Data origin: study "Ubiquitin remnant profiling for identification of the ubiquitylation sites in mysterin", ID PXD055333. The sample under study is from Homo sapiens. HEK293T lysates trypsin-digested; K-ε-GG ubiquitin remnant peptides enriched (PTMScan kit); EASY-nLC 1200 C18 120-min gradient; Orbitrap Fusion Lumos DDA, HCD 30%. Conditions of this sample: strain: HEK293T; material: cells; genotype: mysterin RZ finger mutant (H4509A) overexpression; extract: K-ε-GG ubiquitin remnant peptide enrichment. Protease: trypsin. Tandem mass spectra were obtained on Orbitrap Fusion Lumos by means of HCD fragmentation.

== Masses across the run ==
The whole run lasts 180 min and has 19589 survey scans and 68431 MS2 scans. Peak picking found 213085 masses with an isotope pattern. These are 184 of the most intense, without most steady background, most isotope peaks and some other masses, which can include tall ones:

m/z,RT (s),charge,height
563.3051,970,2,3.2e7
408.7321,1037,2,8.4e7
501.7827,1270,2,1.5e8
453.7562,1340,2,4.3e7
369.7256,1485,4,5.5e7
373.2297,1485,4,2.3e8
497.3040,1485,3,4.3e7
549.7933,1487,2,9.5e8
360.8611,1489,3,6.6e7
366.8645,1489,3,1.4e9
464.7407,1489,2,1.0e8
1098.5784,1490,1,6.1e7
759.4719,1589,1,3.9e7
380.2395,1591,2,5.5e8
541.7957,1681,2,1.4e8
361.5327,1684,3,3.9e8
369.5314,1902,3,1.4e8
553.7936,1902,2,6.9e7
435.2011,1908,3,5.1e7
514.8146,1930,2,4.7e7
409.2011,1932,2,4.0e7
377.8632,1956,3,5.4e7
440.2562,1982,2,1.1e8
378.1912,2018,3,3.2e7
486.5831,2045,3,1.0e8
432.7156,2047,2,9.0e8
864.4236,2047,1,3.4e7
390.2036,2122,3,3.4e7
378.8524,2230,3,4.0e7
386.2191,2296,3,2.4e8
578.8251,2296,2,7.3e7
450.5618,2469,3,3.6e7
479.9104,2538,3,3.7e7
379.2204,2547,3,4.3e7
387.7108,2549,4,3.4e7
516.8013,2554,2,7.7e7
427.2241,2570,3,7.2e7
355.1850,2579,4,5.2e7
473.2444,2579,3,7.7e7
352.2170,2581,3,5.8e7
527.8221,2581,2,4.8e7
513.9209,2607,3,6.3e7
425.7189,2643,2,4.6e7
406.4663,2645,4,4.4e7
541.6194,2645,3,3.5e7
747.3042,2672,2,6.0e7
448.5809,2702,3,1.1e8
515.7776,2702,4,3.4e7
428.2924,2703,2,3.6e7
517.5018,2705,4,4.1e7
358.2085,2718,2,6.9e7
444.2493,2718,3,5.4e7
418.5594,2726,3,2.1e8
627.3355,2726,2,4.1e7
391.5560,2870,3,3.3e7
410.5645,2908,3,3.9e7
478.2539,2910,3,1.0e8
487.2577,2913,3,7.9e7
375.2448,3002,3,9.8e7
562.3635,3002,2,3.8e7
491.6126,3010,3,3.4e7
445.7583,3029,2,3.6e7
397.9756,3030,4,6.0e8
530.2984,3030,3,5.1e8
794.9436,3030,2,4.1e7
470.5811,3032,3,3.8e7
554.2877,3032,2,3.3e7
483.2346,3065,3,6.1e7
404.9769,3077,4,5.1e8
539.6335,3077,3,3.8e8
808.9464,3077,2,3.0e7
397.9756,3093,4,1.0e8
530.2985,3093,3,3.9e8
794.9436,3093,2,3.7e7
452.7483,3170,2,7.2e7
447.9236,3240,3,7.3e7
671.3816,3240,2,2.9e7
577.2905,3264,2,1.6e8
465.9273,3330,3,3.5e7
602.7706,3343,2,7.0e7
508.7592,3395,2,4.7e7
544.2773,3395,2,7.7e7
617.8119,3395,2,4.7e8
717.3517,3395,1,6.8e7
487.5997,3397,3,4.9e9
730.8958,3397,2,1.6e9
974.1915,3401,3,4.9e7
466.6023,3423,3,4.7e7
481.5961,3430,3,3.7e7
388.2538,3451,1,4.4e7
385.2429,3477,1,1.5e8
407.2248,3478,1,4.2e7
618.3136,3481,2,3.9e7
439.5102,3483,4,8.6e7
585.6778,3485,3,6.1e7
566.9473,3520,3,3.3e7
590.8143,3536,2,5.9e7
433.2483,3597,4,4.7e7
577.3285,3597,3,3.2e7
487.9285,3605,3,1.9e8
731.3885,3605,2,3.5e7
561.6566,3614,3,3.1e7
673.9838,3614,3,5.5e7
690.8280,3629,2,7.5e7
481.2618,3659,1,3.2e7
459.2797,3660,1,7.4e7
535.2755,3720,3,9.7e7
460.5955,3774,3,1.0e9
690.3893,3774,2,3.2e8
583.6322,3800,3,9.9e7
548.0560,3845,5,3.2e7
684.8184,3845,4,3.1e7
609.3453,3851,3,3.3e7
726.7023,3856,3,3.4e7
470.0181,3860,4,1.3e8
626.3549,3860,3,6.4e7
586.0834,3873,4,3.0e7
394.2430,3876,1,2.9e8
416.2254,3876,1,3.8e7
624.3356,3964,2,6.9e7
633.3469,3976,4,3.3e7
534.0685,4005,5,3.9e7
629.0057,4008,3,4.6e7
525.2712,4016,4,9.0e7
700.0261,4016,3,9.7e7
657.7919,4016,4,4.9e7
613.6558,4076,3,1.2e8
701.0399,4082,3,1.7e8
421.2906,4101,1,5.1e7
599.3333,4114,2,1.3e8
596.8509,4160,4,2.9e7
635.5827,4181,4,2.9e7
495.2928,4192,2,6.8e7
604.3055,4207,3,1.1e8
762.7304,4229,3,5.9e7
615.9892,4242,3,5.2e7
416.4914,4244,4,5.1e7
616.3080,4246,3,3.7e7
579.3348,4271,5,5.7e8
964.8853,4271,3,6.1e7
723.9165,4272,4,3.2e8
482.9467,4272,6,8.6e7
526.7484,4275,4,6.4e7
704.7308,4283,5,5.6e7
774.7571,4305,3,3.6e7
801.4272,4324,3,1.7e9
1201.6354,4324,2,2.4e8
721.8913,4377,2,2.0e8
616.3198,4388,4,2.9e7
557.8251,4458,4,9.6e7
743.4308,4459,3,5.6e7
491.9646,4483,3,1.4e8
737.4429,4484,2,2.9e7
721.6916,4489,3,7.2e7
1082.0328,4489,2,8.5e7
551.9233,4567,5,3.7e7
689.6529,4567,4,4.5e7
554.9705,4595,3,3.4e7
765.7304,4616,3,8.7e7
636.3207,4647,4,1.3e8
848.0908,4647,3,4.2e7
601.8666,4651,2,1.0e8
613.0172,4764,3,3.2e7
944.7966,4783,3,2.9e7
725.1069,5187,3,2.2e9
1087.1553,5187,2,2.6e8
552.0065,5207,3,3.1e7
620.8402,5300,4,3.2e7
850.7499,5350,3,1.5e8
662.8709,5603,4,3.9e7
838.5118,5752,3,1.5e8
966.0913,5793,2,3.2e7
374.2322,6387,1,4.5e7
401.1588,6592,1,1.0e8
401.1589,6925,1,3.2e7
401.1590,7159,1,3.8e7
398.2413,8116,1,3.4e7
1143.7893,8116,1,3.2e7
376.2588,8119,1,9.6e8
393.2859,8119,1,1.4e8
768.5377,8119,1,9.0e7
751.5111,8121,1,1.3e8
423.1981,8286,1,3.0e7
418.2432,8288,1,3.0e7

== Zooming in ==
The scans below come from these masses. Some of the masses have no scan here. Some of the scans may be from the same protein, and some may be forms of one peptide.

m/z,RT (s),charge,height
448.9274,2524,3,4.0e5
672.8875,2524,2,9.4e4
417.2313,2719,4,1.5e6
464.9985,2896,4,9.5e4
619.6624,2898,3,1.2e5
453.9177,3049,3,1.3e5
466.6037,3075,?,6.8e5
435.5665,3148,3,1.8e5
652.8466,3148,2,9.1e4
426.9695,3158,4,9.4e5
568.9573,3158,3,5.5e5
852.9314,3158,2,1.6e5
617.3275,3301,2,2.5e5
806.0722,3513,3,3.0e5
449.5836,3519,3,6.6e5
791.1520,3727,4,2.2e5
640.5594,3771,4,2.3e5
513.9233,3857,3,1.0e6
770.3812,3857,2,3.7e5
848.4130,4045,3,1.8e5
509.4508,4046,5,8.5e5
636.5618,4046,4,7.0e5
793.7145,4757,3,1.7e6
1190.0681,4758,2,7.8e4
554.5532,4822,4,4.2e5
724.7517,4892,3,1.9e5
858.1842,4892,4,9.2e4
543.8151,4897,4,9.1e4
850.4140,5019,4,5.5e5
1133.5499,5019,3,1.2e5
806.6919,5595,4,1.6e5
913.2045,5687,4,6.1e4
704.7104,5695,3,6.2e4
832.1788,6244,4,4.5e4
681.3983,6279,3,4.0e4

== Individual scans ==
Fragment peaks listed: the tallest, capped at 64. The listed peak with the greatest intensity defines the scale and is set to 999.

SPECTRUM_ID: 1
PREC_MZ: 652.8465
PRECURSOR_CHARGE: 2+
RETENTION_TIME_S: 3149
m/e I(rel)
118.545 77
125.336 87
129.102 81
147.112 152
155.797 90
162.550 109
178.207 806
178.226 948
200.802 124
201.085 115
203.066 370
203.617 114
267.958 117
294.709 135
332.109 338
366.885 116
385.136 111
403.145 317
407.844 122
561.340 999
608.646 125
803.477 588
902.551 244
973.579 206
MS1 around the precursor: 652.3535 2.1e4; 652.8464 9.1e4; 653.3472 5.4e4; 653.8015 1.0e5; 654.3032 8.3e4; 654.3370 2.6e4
Match: SDEAVK[GG]PFGLK
Certainty: 0.99
From: Fatty acid synthase (FASN, P49327)
Annotated peaks:
m/z 147.112: y1
m/z 561.340: y5
m/z 803.477: y6
m/z 902.551: y7
m/z 973.579: y8
m/z 203.066: b2
m/z 332.109: b3
m/z 403.145: b4
m/z 129.102: y1-H2O
m/z 385.136: b4-H2O
m/z 201.085: int EA

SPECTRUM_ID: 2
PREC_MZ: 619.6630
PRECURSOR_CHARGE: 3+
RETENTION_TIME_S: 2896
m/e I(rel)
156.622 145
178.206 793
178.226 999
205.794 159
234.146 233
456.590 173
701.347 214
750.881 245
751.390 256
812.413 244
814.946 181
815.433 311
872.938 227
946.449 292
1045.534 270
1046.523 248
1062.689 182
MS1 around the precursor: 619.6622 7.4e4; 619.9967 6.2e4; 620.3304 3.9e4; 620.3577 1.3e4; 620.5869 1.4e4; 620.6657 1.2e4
Match: IDKVNEIVETNRPDSK
Certainty: 0.90
From: 26S proteasome non-ATPase regulatory subunit 6 (PSMD6, Q15008)
Annotated peaks:
m/z 234.146: y2
m/z 946.449: y8
m/z 1045.534: y9
m/z 701.347: y12 2+
m/z 750.881: y13 2+
m/z 814.946: y14 2+
m/z 812.413: b14 2+

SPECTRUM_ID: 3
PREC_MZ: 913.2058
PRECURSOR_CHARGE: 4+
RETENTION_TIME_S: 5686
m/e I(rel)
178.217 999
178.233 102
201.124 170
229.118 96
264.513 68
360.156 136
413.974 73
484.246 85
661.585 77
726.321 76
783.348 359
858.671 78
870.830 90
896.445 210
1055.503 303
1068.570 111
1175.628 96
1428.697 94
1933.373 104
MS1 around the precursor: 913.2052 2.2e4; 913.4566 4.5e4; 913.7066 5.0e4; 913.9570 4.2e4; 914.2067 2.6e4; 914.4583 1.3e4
Match: DIMLATGK[GG]LSPDAIPGK[GG]WTSQDSLLGMEFSGR
Certainty: 0.30
From: Fatty acid synthase (FASN, P49327), if the peptide is right
Annotated peaks:
m/z 726.321: y6
m/z 783.348: y7
m/z 896.445: y8
m/z 1055.503: y18 2+
m/z 229.118: b2
m/z 360.156: b3
m/z 201.124: a2

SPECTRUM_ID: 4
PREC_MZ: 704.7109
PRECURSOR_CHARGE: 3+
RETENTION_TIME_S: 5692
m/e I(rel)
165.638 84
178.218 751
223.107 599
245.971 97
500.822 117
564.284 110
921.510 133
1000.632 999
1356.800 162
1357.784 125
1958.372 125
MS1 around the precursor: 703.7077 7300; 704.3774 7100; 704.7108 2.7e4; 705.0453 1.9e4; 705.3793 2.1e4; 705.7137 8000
Match: SYSSSLMDQIPIK[GG]FLIR
Certainty: 0.60
From: Integrator complex subunit 2 (INTS2, Q9H0H0), if the peptide is right
Annotated peaks:
m/z 1000.632: y7
m/z 500.822: y7 2+
m/z 1356.800: y10
m/z 223.107: a2

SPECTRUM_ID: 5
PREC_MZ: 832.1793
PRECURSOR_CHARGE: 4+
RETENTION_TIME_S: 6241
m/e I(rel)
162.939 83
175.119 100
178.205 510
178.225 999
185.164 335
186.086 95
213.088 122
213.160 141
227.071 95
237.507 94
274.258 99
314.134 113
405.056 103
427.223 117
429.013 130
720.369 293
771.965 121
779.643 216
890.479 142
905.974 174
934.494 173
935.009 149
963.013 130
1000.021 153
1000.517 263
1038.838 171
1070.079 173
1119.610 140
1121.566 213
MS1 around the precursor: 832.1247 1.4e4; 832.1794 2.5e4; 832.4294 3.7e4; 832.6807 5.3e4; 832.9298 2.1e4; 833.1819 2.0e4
Match: VIPDTLTDMVNQMTEK[GG]VGLVHGLPYVADR
Certainty: 0.60
From: Ceramide glucosyltransferase (UGCG, Q16739), if the peptide is right
Annotated peaks:
m/z 175.119: y1
m/z 720.369: y6
m/z 890.479: y8
m/z 934.494: y16 2+
m/z 1000.021: y17 2+
m/z 213.160: b2
m/z 185.164: a2
m/z 314.134: int PDT
m/z 1000.517: y17 2+ 13C

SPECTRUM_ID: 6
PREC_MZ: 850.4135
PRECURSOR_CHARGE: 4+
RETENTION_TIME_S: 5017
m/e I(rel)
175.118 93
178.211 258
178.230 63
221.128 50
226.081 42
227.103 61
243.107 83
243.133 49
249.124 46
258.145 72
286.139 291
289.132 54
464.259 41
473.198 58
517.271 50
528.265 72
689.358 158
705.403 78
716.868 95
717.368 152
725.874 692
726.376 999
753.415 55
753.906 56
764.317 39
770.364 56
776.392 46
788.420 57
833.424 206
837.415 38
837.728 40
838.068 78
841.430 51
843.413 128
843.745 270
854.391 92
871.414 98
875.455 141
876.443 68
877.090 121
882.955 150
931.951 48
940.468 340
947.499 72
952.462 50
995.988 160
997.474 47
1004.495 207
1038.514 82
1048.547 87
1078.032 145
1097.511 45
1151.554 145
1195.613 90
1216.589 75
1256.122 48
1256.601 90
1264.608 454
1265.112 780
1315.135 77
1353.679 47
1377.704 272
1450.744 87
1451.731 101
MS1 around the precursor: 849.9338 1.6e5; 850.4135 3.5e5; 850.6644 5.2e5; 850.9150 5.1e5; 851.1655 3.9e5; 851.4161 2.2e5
Match: DGLLENQTPEFFQDVC[Carbamidomethyl]KPK[GG]YSGTLNLDR
Certainty: 0.99
From: Fatty acid synthase (FASN, P49327)
Annotated peaks:
m/z 175.118: y1
m/z 517.271: y4
m/z 788.420: y7
m/z 875.455: y8
m/z 1038.514: y9
m/z 1377.704: y11
m/z 689.358: y11 2+
m/z 833.424: y13 2+
m/z 882.955: y14 2+
m/z 940.468: y15 2+
m/z 1004.495: y16 2+
m/z 1078.032: y17 2+
m/z 1151.554: y18 2+
m/z 1264.608: y20 2+
m/z 843.413: y20 3+
m/z 1315.135: y21 2+
m/z 877.090: y21 3+
m/z 286.139: b3
m/z 528.265: b5
m/z 770.364: b7
m/z 871.414: b8
m/z 1097.511: b10
m/z 931.951: y15-NH3 2+
m/z 995.988: y16-NH3 2+
m/z 854.391: b8-NH3
m/z 258.145: a3
m/z 227.103: int PE
m/z 243.107: int NQ
m/z 243.133: int LE
m/z 289.132: int C[Carbamidomethyl]K
m/z 473.198: int ENQT
m/z 764.317: int PEFFQD
m/z 843.745: y20 3+ 13C
m/z 1265.112: y20 2+ 13C

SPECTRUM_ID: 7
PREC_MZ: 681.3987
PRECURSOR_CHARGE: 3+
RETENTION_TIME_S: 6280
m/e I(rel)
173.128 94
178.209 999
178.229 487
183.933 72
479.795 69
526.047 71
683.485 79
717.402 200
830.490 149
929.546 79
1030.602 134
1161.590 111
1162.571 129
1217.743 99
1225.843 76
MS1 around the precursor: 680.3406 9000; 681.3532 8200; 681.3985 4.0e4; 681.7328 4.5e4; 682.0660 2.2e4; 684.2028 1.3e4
Match: LAVNVMGTLLTVLTQAK[GG]R
Certainty: 0.60
From: Integrator complex subunit 2 (INTS2, Q9H0H0), if the peptide is right
Annotated peaks:
m/z 717.402: y5
m/z 830.490: y6
m/z 929.546: y7
m/z 1030.602: y8

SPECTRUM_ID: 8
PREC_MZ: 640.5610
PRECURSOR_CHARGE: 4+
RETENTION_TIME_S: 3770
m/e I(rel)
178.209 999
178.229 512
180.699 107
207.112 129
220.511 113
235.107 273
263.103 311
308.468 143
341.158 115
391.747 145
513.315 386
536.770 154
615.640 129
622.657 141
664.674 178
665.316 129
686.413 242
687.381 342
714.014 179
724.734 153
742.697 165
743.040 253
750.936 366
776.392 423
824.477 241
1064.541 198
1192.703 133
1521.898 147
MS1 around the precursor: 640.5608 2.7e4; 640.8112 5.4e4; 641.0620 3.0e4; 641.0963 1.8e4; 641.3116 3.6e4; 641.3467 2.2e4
Match: FDASFFGVHPK[GG]QAHTM[Oxidation]DPQLR
Certainty: 0.90
From: Fatty acid synthase (FASN, P49327)
Annotated peaks:
m/z 513.315: y4
m/z 776.392: y12 2+
m/z 615.640: y15 3+
m/z 664.674: y16 3+
m/z 742.697: y18 3+
m/z 263.103: b2
m/z 665.316: b11-H2O 2+
m/z 235.107: a2

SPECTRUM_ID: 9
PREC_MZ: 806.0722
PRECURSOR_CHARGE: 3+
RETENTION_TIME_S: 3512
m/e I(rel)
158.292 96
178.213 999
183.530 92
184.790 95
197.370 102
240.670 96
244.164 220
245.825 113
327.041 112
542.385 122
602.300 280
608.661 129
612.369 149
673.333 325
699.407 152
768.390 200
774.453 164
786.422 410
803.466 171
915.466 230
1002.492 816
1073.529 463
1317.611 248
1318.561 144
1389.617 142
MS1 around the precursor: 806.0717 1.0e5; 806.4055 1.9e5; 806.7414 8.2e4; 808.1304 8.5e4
Match: KLQELSSK[GG]ADEASELAC[Carbamidomethyl]PTPK
Certainty: 0.98
From: Fatty acid synthase (FASN, P49327)
Annotated peaks:
m/z 244.164: y2
m/z 602.300: y5
m/z 673.333: y6
m/z 915.466: y8
m/z 1002.492: y9
m/z 1073.529: y10
m/z 1317.611: y12
m/z 612.369: b5
m/z 699.407: b6
m/z 786.422: b7

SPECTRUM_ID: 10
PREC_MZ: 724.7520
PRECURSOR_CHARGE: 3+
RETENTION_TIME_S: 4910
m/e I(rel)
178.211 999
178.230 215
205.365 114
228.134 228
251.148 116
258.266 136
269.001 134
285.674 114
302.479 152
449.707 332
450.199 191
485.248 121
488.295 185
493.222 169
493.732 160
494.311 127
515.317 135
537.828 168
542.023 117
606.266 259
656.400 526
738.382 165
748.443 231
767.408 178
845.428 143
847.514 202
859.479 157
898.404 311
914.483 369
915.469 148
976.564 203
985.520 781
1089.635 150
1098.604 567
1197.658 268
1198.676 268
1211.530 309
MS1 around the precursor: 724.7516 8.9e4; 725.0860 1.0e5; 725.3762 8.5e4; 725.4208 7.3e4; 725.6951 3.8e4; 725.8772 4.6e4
Match: HIGK[GG]VVVQVLAEEPEAVLK
Certainty: 0.90
From: Fatty acid synthase (FASN, P49327)
Annotated peaks:
m/z 656.400: y6
m/z 914.483: y8
m/z 985.520: y9
m/z 1098.604: y10
m/z 1197.658: y11
m/z 251.148: b2
m/z 748.443: b6
m/z 847.514: b7
m/z 488.295: b8 2+
m/z 537.828: b9 2+

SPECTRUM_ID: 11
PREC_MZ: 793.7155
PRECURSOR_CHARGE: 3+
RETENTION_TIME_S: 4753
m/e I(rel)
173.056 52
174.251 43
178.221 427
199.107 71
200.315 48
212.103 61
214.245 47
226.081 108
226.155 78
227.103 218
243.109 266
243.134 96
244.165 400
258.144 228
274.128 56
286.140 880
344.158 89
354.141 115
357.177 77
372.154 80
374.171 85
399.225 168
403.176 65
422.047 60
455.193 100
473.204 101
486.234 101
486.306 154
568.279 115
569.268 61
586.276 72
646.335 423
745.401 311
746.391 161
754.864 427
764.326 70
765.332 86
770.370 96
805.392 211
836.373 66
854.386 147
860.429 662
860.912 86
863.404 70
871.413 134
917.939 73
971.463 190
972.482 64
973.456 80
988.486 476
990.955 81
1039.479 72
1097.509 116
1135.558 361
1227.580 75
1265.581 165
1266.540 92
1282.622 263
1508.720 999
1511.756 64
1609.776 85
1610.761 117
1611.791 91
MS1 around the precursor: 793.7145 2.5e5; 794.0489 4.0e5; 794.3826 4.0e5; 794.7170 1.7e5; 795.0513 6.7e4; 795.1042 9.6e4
Compared with scan 6, the neutral mass is about 1019.50 Da lighter. Recurring here: that scan's b3, b7, b8 and b10. Moved by the same mass, divided by the ion's charge: that scan's y17 2+ to 568.279 (y8 2+ here), y20 2+ to 754.864 (y11 2+ here), y21 2+ to 805.392 (y12 2+ here).
Match: DGLLENQTPEFFQDVC[Carbamidomethyl]K[GG]PK
Certainty: 0.99
From: Fatty acid synthase (FASN, P49327)
Annotated peaks:
m/z 244.165: y2
m/z 486.306: y3
m/z 646.335: y4
m/z 745.401: y5
m/z 860.429: y6
m/z 988.486: y7
m/z 1135.558: y8
m/z 568.279: y8 2+
m/z 1282.622: y9
m/z 1508.720: y11
m/z 754.864: y11 2+
m/z 1609.776: y12
m/z 805.392: y12 2+
m/z 990.955: y15 2+
m/z 173.056: b2
m/z 286.140: b3
m/z 399.225: b4
m/z 770.370: b7
m/z 871.413: b8
m/z 1097.509: b10
m/z 226.155: y2-H2O
m/z 971.463: y7-NH3
m/z 486.234: y7-NH3 2+
m/z 860.912: y13-NH3 2+
m/z 854.386: b8-NH3
m/z 258.144: a3
m/z 199.107: int TP
m/z 227.103: int PE
m/z 243.109: int NQ
m/z 243.134: int LE
m/z 344.158: int NQT
m/z 354.141: int ENQ-H2O
m/z 357.177: int LEN
m/z 372.154: int ENQ
m/z 374.171: int PEF
m/z 403.176: int C[Carbamidomethyl]K[GG]
m/z 764.326: int PEFFQD

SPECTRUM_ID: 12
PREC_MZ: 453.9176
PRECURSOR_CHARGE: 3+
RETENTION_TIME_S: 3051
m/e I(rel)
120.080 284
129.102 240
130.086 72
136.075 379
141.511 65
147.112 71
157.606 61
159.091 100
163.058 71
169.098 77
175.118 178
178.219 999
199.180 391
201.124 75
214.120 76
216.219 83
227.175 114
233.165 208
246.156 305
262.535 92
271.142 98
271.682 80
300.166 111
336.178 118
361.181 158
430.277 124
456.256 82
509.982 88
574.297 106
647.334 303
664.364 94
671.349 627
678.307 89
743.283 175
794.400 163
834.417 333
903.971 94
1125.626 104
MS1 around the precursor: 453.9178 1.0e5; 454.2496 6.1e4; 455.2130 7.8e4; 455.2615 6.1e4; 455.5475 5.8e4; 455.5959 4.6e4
Match: LLGK[GG]YPNVDAR
Certainty: 0.99
From: Ceramide glucosyltransferase (UGCG, Q16739)
Annotated peaks:
m/z 175.118: y1
m/z 246.156: y2
m/z 361.181: y3
m/z 574.297: y5
m/z 671.349: y6
m/z 336.178: y6 2+
m/z 834.417: y7
m/z 227.175: b2
m/z 199.180: a2
m/z 136.075: imm Y

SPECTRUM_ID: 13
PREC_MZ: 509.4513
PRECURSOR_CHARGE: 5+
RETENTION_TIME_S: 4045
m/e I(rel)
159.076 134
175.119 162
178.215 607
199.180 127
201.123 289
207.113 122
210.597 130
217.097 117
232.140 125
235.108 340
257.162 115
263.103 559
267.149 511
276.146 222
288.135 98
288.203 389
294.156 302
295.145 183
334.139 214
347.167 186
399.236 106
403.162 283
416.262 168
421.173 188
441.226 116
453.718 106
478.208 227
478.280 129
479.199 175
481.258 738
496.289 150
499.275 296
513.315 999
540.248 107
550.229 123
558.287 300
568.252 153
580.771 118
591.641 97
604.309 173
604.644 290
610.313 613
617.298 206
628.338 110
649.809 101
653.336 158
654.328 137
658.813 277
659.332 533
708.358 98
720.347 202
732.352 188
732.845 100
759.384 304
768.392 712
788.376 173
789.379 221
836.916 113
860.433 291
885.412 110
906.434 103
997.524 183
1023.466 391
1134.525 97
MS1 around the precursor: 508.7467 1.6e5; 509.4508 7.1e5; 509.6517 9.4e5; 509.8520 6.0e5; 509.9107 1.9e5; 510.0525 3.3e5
Compared with scan 8, the neutral mass is about 15.99 Da lighter. The peaks in common include scan 8's b2 and y4. Shifted by that mass, divided by the ion's charge: scan 8's y12 2+ to 768.392, y15 3+ to 610.313, y16 3+ to 659.332.
Match: FDASFFGVHPK[GG]QAHTMDPQLR
Certainty: 0.99
From: Fatty acid synthase (FASN, P49327)
Annotated peaks:
m/z 175.119: y1
m/z 288.203: y2
m/z 416.262: y3
m/z 513.315: y4
m/z 257.162: y4 2+
m/z 628.338: y5
m/z 759.384: y6
m/z 860.433: y7
m/z 768.392: y12 2+
m/z 836.916: y13 2+
m/z 558.287: y13 3+
m/z 610.313: y15 3+
m/z 659.332: y16 3+
m/z 708.358: y17 3+
m/z 263.103: b2
m/z 334.139: b3
m/z 421.173: b4
m/z 399.236: y3-NH3
m/z 496.289: y4-NH3
m/z 403.162: b4-H2O
m/z 550.229: b5-H2O
m/z 235.108: a2
m/z 159.076: int AS
m/z 267.149: int FF-CO
m/z 294.156: int GVH
m/z 295.145: int FF
m/z 441.226: int FGVH

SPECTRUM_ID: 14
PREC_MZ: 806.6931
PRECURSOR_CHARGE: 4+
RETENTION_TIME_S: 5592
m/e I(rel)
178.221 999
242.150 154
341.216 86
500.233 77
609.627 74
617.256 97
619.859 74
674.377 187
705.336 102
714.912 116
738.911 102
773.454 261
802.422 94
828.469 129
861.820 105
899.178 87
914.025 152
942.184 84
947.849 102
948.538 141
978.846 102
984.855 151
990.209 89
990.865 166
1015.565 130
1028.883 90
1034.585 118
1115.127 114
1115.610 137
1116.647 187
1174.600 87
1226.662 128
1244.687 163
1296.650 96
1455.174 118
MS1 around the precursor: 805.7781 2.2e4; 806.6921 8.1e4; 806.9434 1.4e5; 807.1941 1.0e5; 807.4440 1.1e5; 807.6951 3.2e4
Match: AALQEELQLC[Carbamidomethyl]K[GG]GLVQALQTK[GG]VTQQGLK
Certainty: 0.35
From: Fatty acid synthase (FASN, P49327), if the peptide is right
Annotated peaks:
m/z 674.377: y6
m/z 773.454: y7
m/z 1116.647: y9
m/z 1244.687: y10
m/z 714.912: y12 2+
m/z 828.469: y14 2+
m/z 1034.585: y17 2+
m/z 990.209: y24 3+
m/z 1226.662: y10-H2O
m/z 802.422: parent-NH3 4+
m/z 341.216: int LVQ
m/z 500.233: int LQEE

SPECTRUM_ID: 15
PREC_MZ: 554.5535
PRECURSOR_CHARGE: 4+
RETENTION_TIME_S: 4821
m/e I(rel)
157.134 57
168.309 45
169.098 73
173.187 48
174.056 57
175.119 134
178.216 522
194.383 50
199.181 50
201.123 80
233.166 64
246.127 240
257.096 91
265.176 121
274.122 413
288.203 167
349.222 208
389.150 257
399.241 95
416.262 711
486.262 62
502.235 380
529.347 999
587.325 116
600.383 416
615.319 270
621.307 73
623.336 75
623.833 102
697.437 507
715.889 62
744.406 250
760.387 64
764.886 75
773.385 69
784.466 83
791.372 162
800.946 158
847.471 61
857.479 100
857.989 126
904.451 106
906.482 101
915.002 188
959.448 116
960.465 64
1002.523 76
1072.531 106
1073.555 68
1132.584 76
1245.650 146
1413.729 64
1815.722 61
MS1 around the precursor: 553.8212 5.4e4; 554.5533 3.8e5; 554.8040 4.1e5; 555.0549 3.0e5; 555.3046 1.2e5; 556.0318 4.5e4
Match: unassigned

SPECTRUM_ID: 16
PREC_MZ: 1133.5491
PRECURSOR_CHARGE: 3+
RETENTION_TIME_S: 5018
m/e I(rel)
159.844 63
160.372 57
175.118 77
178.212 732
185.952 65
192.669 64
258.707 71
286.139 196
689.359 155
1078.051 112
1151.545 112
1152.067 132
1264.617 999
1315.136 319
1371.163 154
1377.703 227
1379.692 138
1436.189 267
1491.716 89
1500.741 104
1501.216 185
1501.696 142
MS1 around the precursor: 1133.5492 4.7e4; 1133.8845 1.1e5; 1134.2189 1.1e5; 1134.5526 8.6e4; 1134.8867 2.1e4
The same neutral mass as scan 6, at another charge and at about the same time. Recurring here: that scan's b3, y1, y11, y11 2+, y17 2+, y18 2+, y20 2+ and y21 2+.
Match: DGLLENQTPEFFQDVC[Carbamidomethyl]KPK[GG]YSGTLNLDR
Certainty: 0.90
From: Fatty acid synthase (FASN, P49327)
Annotated peaks:
m/z 175.118: y1
m/z 1377.703: y11
m/z 689.359: y11 2+
m/z 1078.051: y17 2+
m/z 1151.545: y18 2+
m/z 1264.617: y20 2+
m/z 1315.136: y21 2+
m/z 1436.189: y23 2+
m/z 1500.741: y24 2+
m/z 286.139: b3
m/z 1491.716: y24-H2O 2+
m/z 1501.696: b13-H2O

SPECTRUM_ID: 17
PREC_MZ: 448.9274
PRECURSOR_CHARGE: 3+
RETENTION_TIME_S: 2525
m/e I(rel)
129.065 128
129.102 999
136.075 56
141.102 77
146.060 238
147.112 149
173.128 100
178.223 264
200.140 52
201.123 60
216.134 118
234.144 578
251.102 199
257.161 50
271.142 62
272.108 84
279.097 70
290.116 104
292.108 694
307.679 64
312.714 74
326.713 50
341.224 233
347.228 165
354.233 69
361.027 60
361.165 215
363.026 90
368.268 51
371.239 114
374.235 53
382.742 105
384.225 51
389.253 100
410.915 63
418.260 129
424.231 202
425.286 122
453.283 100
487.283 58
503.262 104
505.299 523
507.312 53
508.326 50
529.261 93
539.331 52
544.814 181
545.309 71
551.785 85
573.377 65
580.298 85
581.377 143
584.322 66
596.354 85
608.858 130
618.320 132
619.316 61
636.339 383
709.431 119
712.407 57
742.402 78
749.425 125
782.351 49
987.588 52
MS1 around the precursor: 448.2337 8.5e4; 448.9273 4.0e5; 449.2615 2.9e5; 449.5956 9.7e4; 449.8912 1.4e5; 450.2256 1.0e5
Match: GAKPK[GG]LMSAISK
Certainty: 0.98
From: Fatty acid synthase (FASN, P49327)
Annotated peaks:
m/z 147.112: y1
m/z 234.144: y2
m/z 347.228: y3
m/z 418.260: y4
m/z 505.299: y5
m/z 636.339: y6
m/z 749.425: y7
m/z 544.814: y9 2+
m/z 608.858: y10 2+
m/z 129.065: b2
m/z 257.161: b3
m/z 596.354: b5
m/z 709.431: b6
m/z 129.102: y1-H2O
m/z 216.134: y2-H2O
m/z 201.123: y4-NH3 2+
m/z 487.283: y5-H2O
m/z 618.320: y6-H2O
m/z 619.316: y6-NH3
m/z 272.108: int MSA-H2O
m/z 290.116: int MSA
m/z 453.283: int PK[GG]L
m/z 539.331: int AKPK[GG]
m/z 581.377: int KPK[GG]L
m/z 584.322: int PK[GG]LM

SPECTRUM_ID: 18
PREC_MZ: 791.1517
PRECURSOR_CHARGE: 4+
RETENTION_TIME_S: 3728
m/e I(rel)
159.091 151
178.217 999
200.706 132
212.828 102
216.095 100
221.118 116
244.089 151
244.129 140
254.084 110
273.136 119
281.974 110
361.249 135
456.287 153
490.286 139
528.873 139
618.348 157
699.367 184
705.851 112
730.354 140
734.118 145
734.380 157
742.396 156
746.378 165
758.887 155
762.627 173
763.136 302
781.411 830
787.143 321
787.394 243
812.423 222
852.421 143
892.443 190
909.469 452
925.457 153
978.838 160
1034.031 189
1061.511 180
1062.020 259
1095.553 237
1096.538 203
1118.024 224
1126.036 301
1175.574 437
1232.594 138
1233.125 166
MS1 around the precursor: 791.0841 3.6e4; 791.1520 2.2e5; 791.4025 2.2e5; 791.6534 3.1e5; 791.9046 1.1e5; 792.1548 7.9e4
Match: IDKVNEIVETNRPDSK[GG]NWQYQETIK
Certainty: 0.99
From: 26S proteasome non-ATPase regulatory subunit 6 (PSMD6, Q15008)
Annotated peaks:
m/z 361.249: y3
m/z 490.286: y4
m/z 618.348: y5
m/z 781.411: y6
m/z 909.469: y7
m/z 1095.553: y8
m/z 1061.511: y16 2+
m/z 1126.036: y17 2+
m/z 1175.574: y18 2+
m/z 456.287: b4
m/z 699.367: b6
m/z 812.423: b14 2+
m/z 1034.031: b17 2+
m/z 892.443: y7-NH3
m/z 244.129: int DK
m/z 159.091: imm W
m/z 1062.020: y16 2+ 13C

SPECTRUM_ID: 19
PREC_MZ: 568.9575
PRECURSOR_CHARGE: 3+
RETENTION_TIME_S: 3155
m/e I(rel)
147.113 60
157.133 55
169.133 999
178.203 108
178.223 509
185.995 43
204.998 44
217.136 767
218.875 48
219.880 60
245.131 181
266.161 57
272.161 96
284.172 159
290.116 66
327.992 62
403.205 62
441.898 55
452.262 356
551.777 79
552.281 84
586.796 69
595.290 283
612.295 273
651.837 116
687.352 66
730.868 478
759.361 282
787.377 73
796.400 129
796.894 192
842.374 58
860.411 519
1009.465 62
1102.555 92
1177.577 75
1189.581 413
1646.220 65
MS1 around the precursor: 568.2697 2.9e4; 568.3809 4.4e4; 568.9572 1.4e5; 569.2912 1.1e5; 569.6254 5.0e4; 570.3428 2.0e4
Match: LMSAISK[GG]TFC[Carbamidomethyl]PAHK
Certainty: 0.99
From: Fatty acid synthase (FASN, P49327)
Annotated peaks:
m/z 147.113: y1
m/z 284.172: y2
m/z 452.262: y4
m/z 612.295: y5
m/z 759.361: y6
m/z 860.411: y7
m/z 1102.555: y8
m/z 551.777: y8 2+
m/z 1189.581: y9
m/z 595.290: y9 2+
m/z 651.837: y10 2+
m/z 687.352: y11 2+
m/z 730.868: y12 2+
m/z 796.400: y13 2+
m/z 245.131: b2
m/z 403.205: b4
m/z 266.161: y2-H2O
m/z 787.377: y13-H2O 2+
m/z 217.136: a2
m/z 272.161: int SAI
m/z 290.116: int MSA
m/z 552.281: y8 2+ 13C

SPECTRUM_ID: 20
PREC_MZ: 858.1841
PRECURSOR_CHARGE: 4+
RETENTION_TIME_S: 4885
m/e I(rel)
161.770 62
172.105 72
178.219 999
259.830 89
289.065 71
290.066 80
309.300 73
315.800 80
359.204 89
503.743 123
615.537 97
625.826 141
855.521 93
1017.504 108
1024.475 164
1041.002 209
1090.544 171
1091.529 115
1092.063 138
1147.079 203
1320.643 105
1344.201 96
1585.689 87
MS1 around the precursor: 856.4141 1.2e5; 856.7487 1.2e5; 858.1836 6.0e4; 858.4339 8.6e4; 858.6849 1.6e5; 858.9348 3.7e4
Match: HK[GG]LGGGSGESILVSQLQHGLTLEFEHSDSPR
Certainty: 0.60
From: Integrator complex subunit 2 (INTS2, Q9H0H0), if the peptide is right
Annotated peaks:
m/z 359.204: y3
m/z 1041.002: y18 2+
m/z 1090.544: y19 2+
m/z 1147.079: y20 2+
m/z 1017.504: y29 3+
m/z 1024.475: b10
m/z 625.826: b12 2+
m/z 503.743: b10-H2O 2+

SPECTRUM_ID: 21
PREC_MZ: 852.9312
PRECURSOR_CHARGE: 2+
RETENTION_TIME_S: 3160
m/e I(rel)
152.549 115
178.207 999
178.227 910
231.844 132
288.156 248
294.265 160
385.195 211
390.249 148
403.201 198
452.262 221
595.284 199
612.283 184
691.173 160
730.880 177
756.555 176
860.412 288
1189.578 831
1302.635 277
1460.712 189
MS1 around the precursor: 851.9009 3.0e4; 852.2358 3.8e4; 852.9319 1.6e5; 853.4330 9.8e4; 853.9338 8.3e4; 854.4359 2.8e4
The same neutral mass as scan 19, in a different charge state and at about the same time. Shared peaks include scan 19's b4, y4, y5, y7, y9, y9 2+ and y12 2+.
Match: LMSAISK[GG]TFC[Carbamidomethyl]PAHK
Certainty: 0.90
From: Fatty acid synthase (FASN, P49327)
Annotated peaks:
m/z 452.262: y4
m/z 612.283: y5
m/z 860.412: y7
m/z 1189.578: y9
m/z 595.284: y9 2+
m/z 1460.712: y12
m/z 730.880: y12 2+
m/z 403.201: b4
m/z 385.195: b4-H2O

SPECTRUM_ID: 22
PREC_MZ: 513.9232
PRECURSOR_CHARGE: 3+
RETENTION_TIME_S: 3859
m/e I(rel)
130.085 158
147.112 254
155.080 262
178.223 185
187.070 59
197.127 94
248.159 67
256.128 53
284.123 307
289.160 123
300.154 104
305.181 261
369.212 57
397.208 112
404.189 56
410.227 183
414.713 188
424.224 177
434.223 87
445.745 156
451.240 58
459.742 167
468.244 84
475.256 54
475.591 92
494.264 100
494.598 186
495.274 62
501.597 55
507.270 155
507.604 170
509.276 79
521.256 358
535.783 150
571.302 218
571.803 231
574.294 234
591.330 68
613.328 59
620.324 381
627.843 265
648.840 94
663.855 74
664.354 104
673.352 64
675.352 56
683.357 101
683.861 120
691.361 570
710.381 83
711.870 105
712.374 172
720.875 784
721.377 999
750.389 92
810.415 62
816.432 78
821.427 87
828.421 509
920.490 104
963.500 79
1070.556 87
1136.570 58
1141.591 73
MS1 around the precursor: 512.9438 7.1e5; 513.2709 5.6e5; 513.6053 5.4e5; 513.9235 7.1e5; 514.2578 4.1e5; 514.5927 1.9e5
Match: GSFGEVFK[GG]GIDNR
Certainty: 0.90
From: Serine/threonine-protein kinase 26 (STK26, Q9P289) (or a close relative)
Annotated peaks:
m/z 289.160: y2
m/z 404.189: y3
m/z 574.294: y5
m/z 816.432: y6
m/z 963.500: y7
m/z 1136.570: b10

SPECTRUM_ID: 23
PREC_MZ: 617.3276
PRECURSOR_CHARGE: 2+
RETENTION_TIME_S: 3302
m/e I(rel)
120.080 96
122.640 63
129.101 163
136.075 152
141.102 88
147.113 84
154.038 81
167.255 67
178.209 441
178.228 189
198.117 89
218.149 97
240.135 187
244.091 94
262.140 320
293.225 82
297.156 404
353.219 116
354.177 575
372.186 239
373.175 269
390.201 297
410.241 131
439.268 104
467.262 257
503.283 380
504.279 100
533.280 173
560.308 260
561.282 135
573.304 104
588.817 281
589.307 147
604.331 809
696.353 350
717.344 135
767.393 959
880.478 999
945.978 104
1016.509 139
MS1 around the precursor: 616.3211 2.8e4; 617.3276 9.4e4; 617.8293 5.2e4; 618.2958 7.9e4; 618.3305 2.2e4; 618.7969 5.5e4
Match: [Gln->pyro-Glu]-QK[GG]LYTLQDK
Certainty: 0.99
From: Fatty acid synthase (FASN, P49327)
Annotated peaks:
m/z 147.113: y1
m/z 262.140: y2
m/z 390.201: y3
m/z 503.283: y4
m/z 604.331: y5
m/z 767.393: y6
m/z 880.478: y7
m/z 354.177: b2
m/z 467.262: b3
m/z 129.101: y1-H2O
m/z 372.186: y3-H2O
m/z 373.175: y3-NH3
m/z 439.268: a3
m/z 244.091: int QD
m/z 136.075: imm Y

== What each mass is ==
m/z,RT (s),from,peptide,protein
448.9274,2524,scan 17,GAKPK[GG]LMSAISK,FASN
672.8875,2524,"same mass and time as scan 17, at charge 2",GAKPK[GG]LMSAISK,FASN
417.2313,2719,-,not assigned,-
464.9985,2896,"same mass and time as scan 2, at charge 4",IDKVNEIVETNRPDSK,PSMD6
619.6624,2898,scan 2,IDKVNEIVETNRPDSK,PSMD6
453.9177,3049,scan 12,LLGK[GG]YPNVDAR,UGCG
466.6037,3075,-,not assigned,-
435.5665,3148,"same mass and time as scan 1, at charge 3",SDEAVK[GG]PFGLK,FASN
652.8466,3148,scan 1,SDEAVK[GG]PFGLK,FASN
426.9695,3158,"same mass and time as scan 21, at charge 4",LMSAISK[GG]TFC[Carbamidomethyl]PAHK,FASN
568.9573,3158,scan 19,LMSAISK[GG]TFC[Carbamidomethyl]PAHK,FASN
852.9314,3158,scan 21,LMSAISK[GG]TFC[Carbamidomethyl]PAHK,FASN
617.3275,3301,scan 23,[Gln->pyro-Glu]-QK[GG]LYTLQDK,FASN
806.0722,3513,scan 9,KLQELSSK[GG]ADEASELAC[Carbamidomethyl]PTPK,FASN
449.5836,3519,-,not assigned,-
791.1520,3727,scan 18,IDKVNEIVETNRPDSK[GG]NWQYQETIK,PSMD6
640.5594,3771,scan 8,FDASFFGVHPK[GG]QAHTM[Oxidation]DPQLR,FASN
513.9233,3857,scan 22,GSFGEVFK[GG]GIDNR,STK26 (or a close relative)
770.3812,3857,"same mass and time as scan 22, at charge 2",GSFGEVFK[GG]GIDNR,STK26 (or a close relative)
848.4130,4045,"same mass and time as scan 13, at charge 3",FDASFFGVHPK[GG]QAHTMDPQLR,FASN
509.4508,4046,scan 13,FDASFFGVHPK[GG]QAHTMDPQLR,FASN
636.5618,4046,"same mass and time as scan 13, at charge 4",FDASFFGVHPK[GG]QAHTMDPQLR,FASN
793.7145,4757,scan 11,DGLLENQTPEFFQDVC[Carbamidomethyl]K[GG]PK,FASN
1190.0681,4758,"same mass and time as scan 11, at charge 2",DGLLENQTPEFFQDVC[Carbamidomethyl]K[GG]PK,FASN
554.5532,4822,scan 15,not assigned,-
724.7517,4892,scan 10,HIGK[GG]VVVQVLAEEPEAVLK,FASN
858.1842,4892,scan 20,HK[GG]LGGGSGESILVSQLQHGLTLEFEHSDSPR (uncertain),"INTS2, if the peptide is right"
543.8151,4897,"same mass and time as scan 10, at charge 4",HIGK[GG]VVVQVLAEEPEAVLK,FASN
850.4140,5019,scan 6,DGLLENQTPEFFQDVC[Carbamidomethyl]KPK[GG]YSGTLNLDR,FASN
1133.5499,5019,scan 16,DGLLENQTPEFFQDVC[Carbamidomethyl]KPK[GG]YSGTLNLDR,FASN
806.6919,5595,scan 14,AALQEELQLC[Carbamidomethyl]K[GG]GLVQALQTK[GG]VTQQGLK (only a guess),"FASN, if the peptide is right"
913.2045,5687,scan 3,DIMLATGK[GG]LSPDAIPGK[GG]WTSQDSLLGMEFSGR (only a guess),"FASN, if the peptide is right"
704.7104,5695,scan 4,SYSSSLMDQIPIK[GG]FLIR (uncertain),"INTS2, if the peptide is right"
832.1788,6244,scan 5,VIPDTLTDMVNQMTEK[GG]VGLVHGLPYVADR (uncertain),"UGCG, if the peptide is right"
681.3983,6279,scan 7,LAVNVMGTLLTVLTQAK[GG]R (uncertain),"INTS2, if the peptide is right"

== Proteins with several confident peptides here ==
- Scans 1, 6, 8, 9, 10, 11, 13, 16, 17, 19, 21 and 23: 9 peptides of Fatty acid synthase (FASN, P49327). These scans cover residues 60-80, 523-533, 1064-1072, 1848-1885, 1977-2004 and 2186-2206 of its 2511 residues. Scans 3 and 14 may belong here too.
- Scans 2 and 18: 2 peptides of 26S proteasome non-ATPase regulatory subunit 6 (PSMD6, Q15008). These scans cover residues 347-371 of its 389 residues.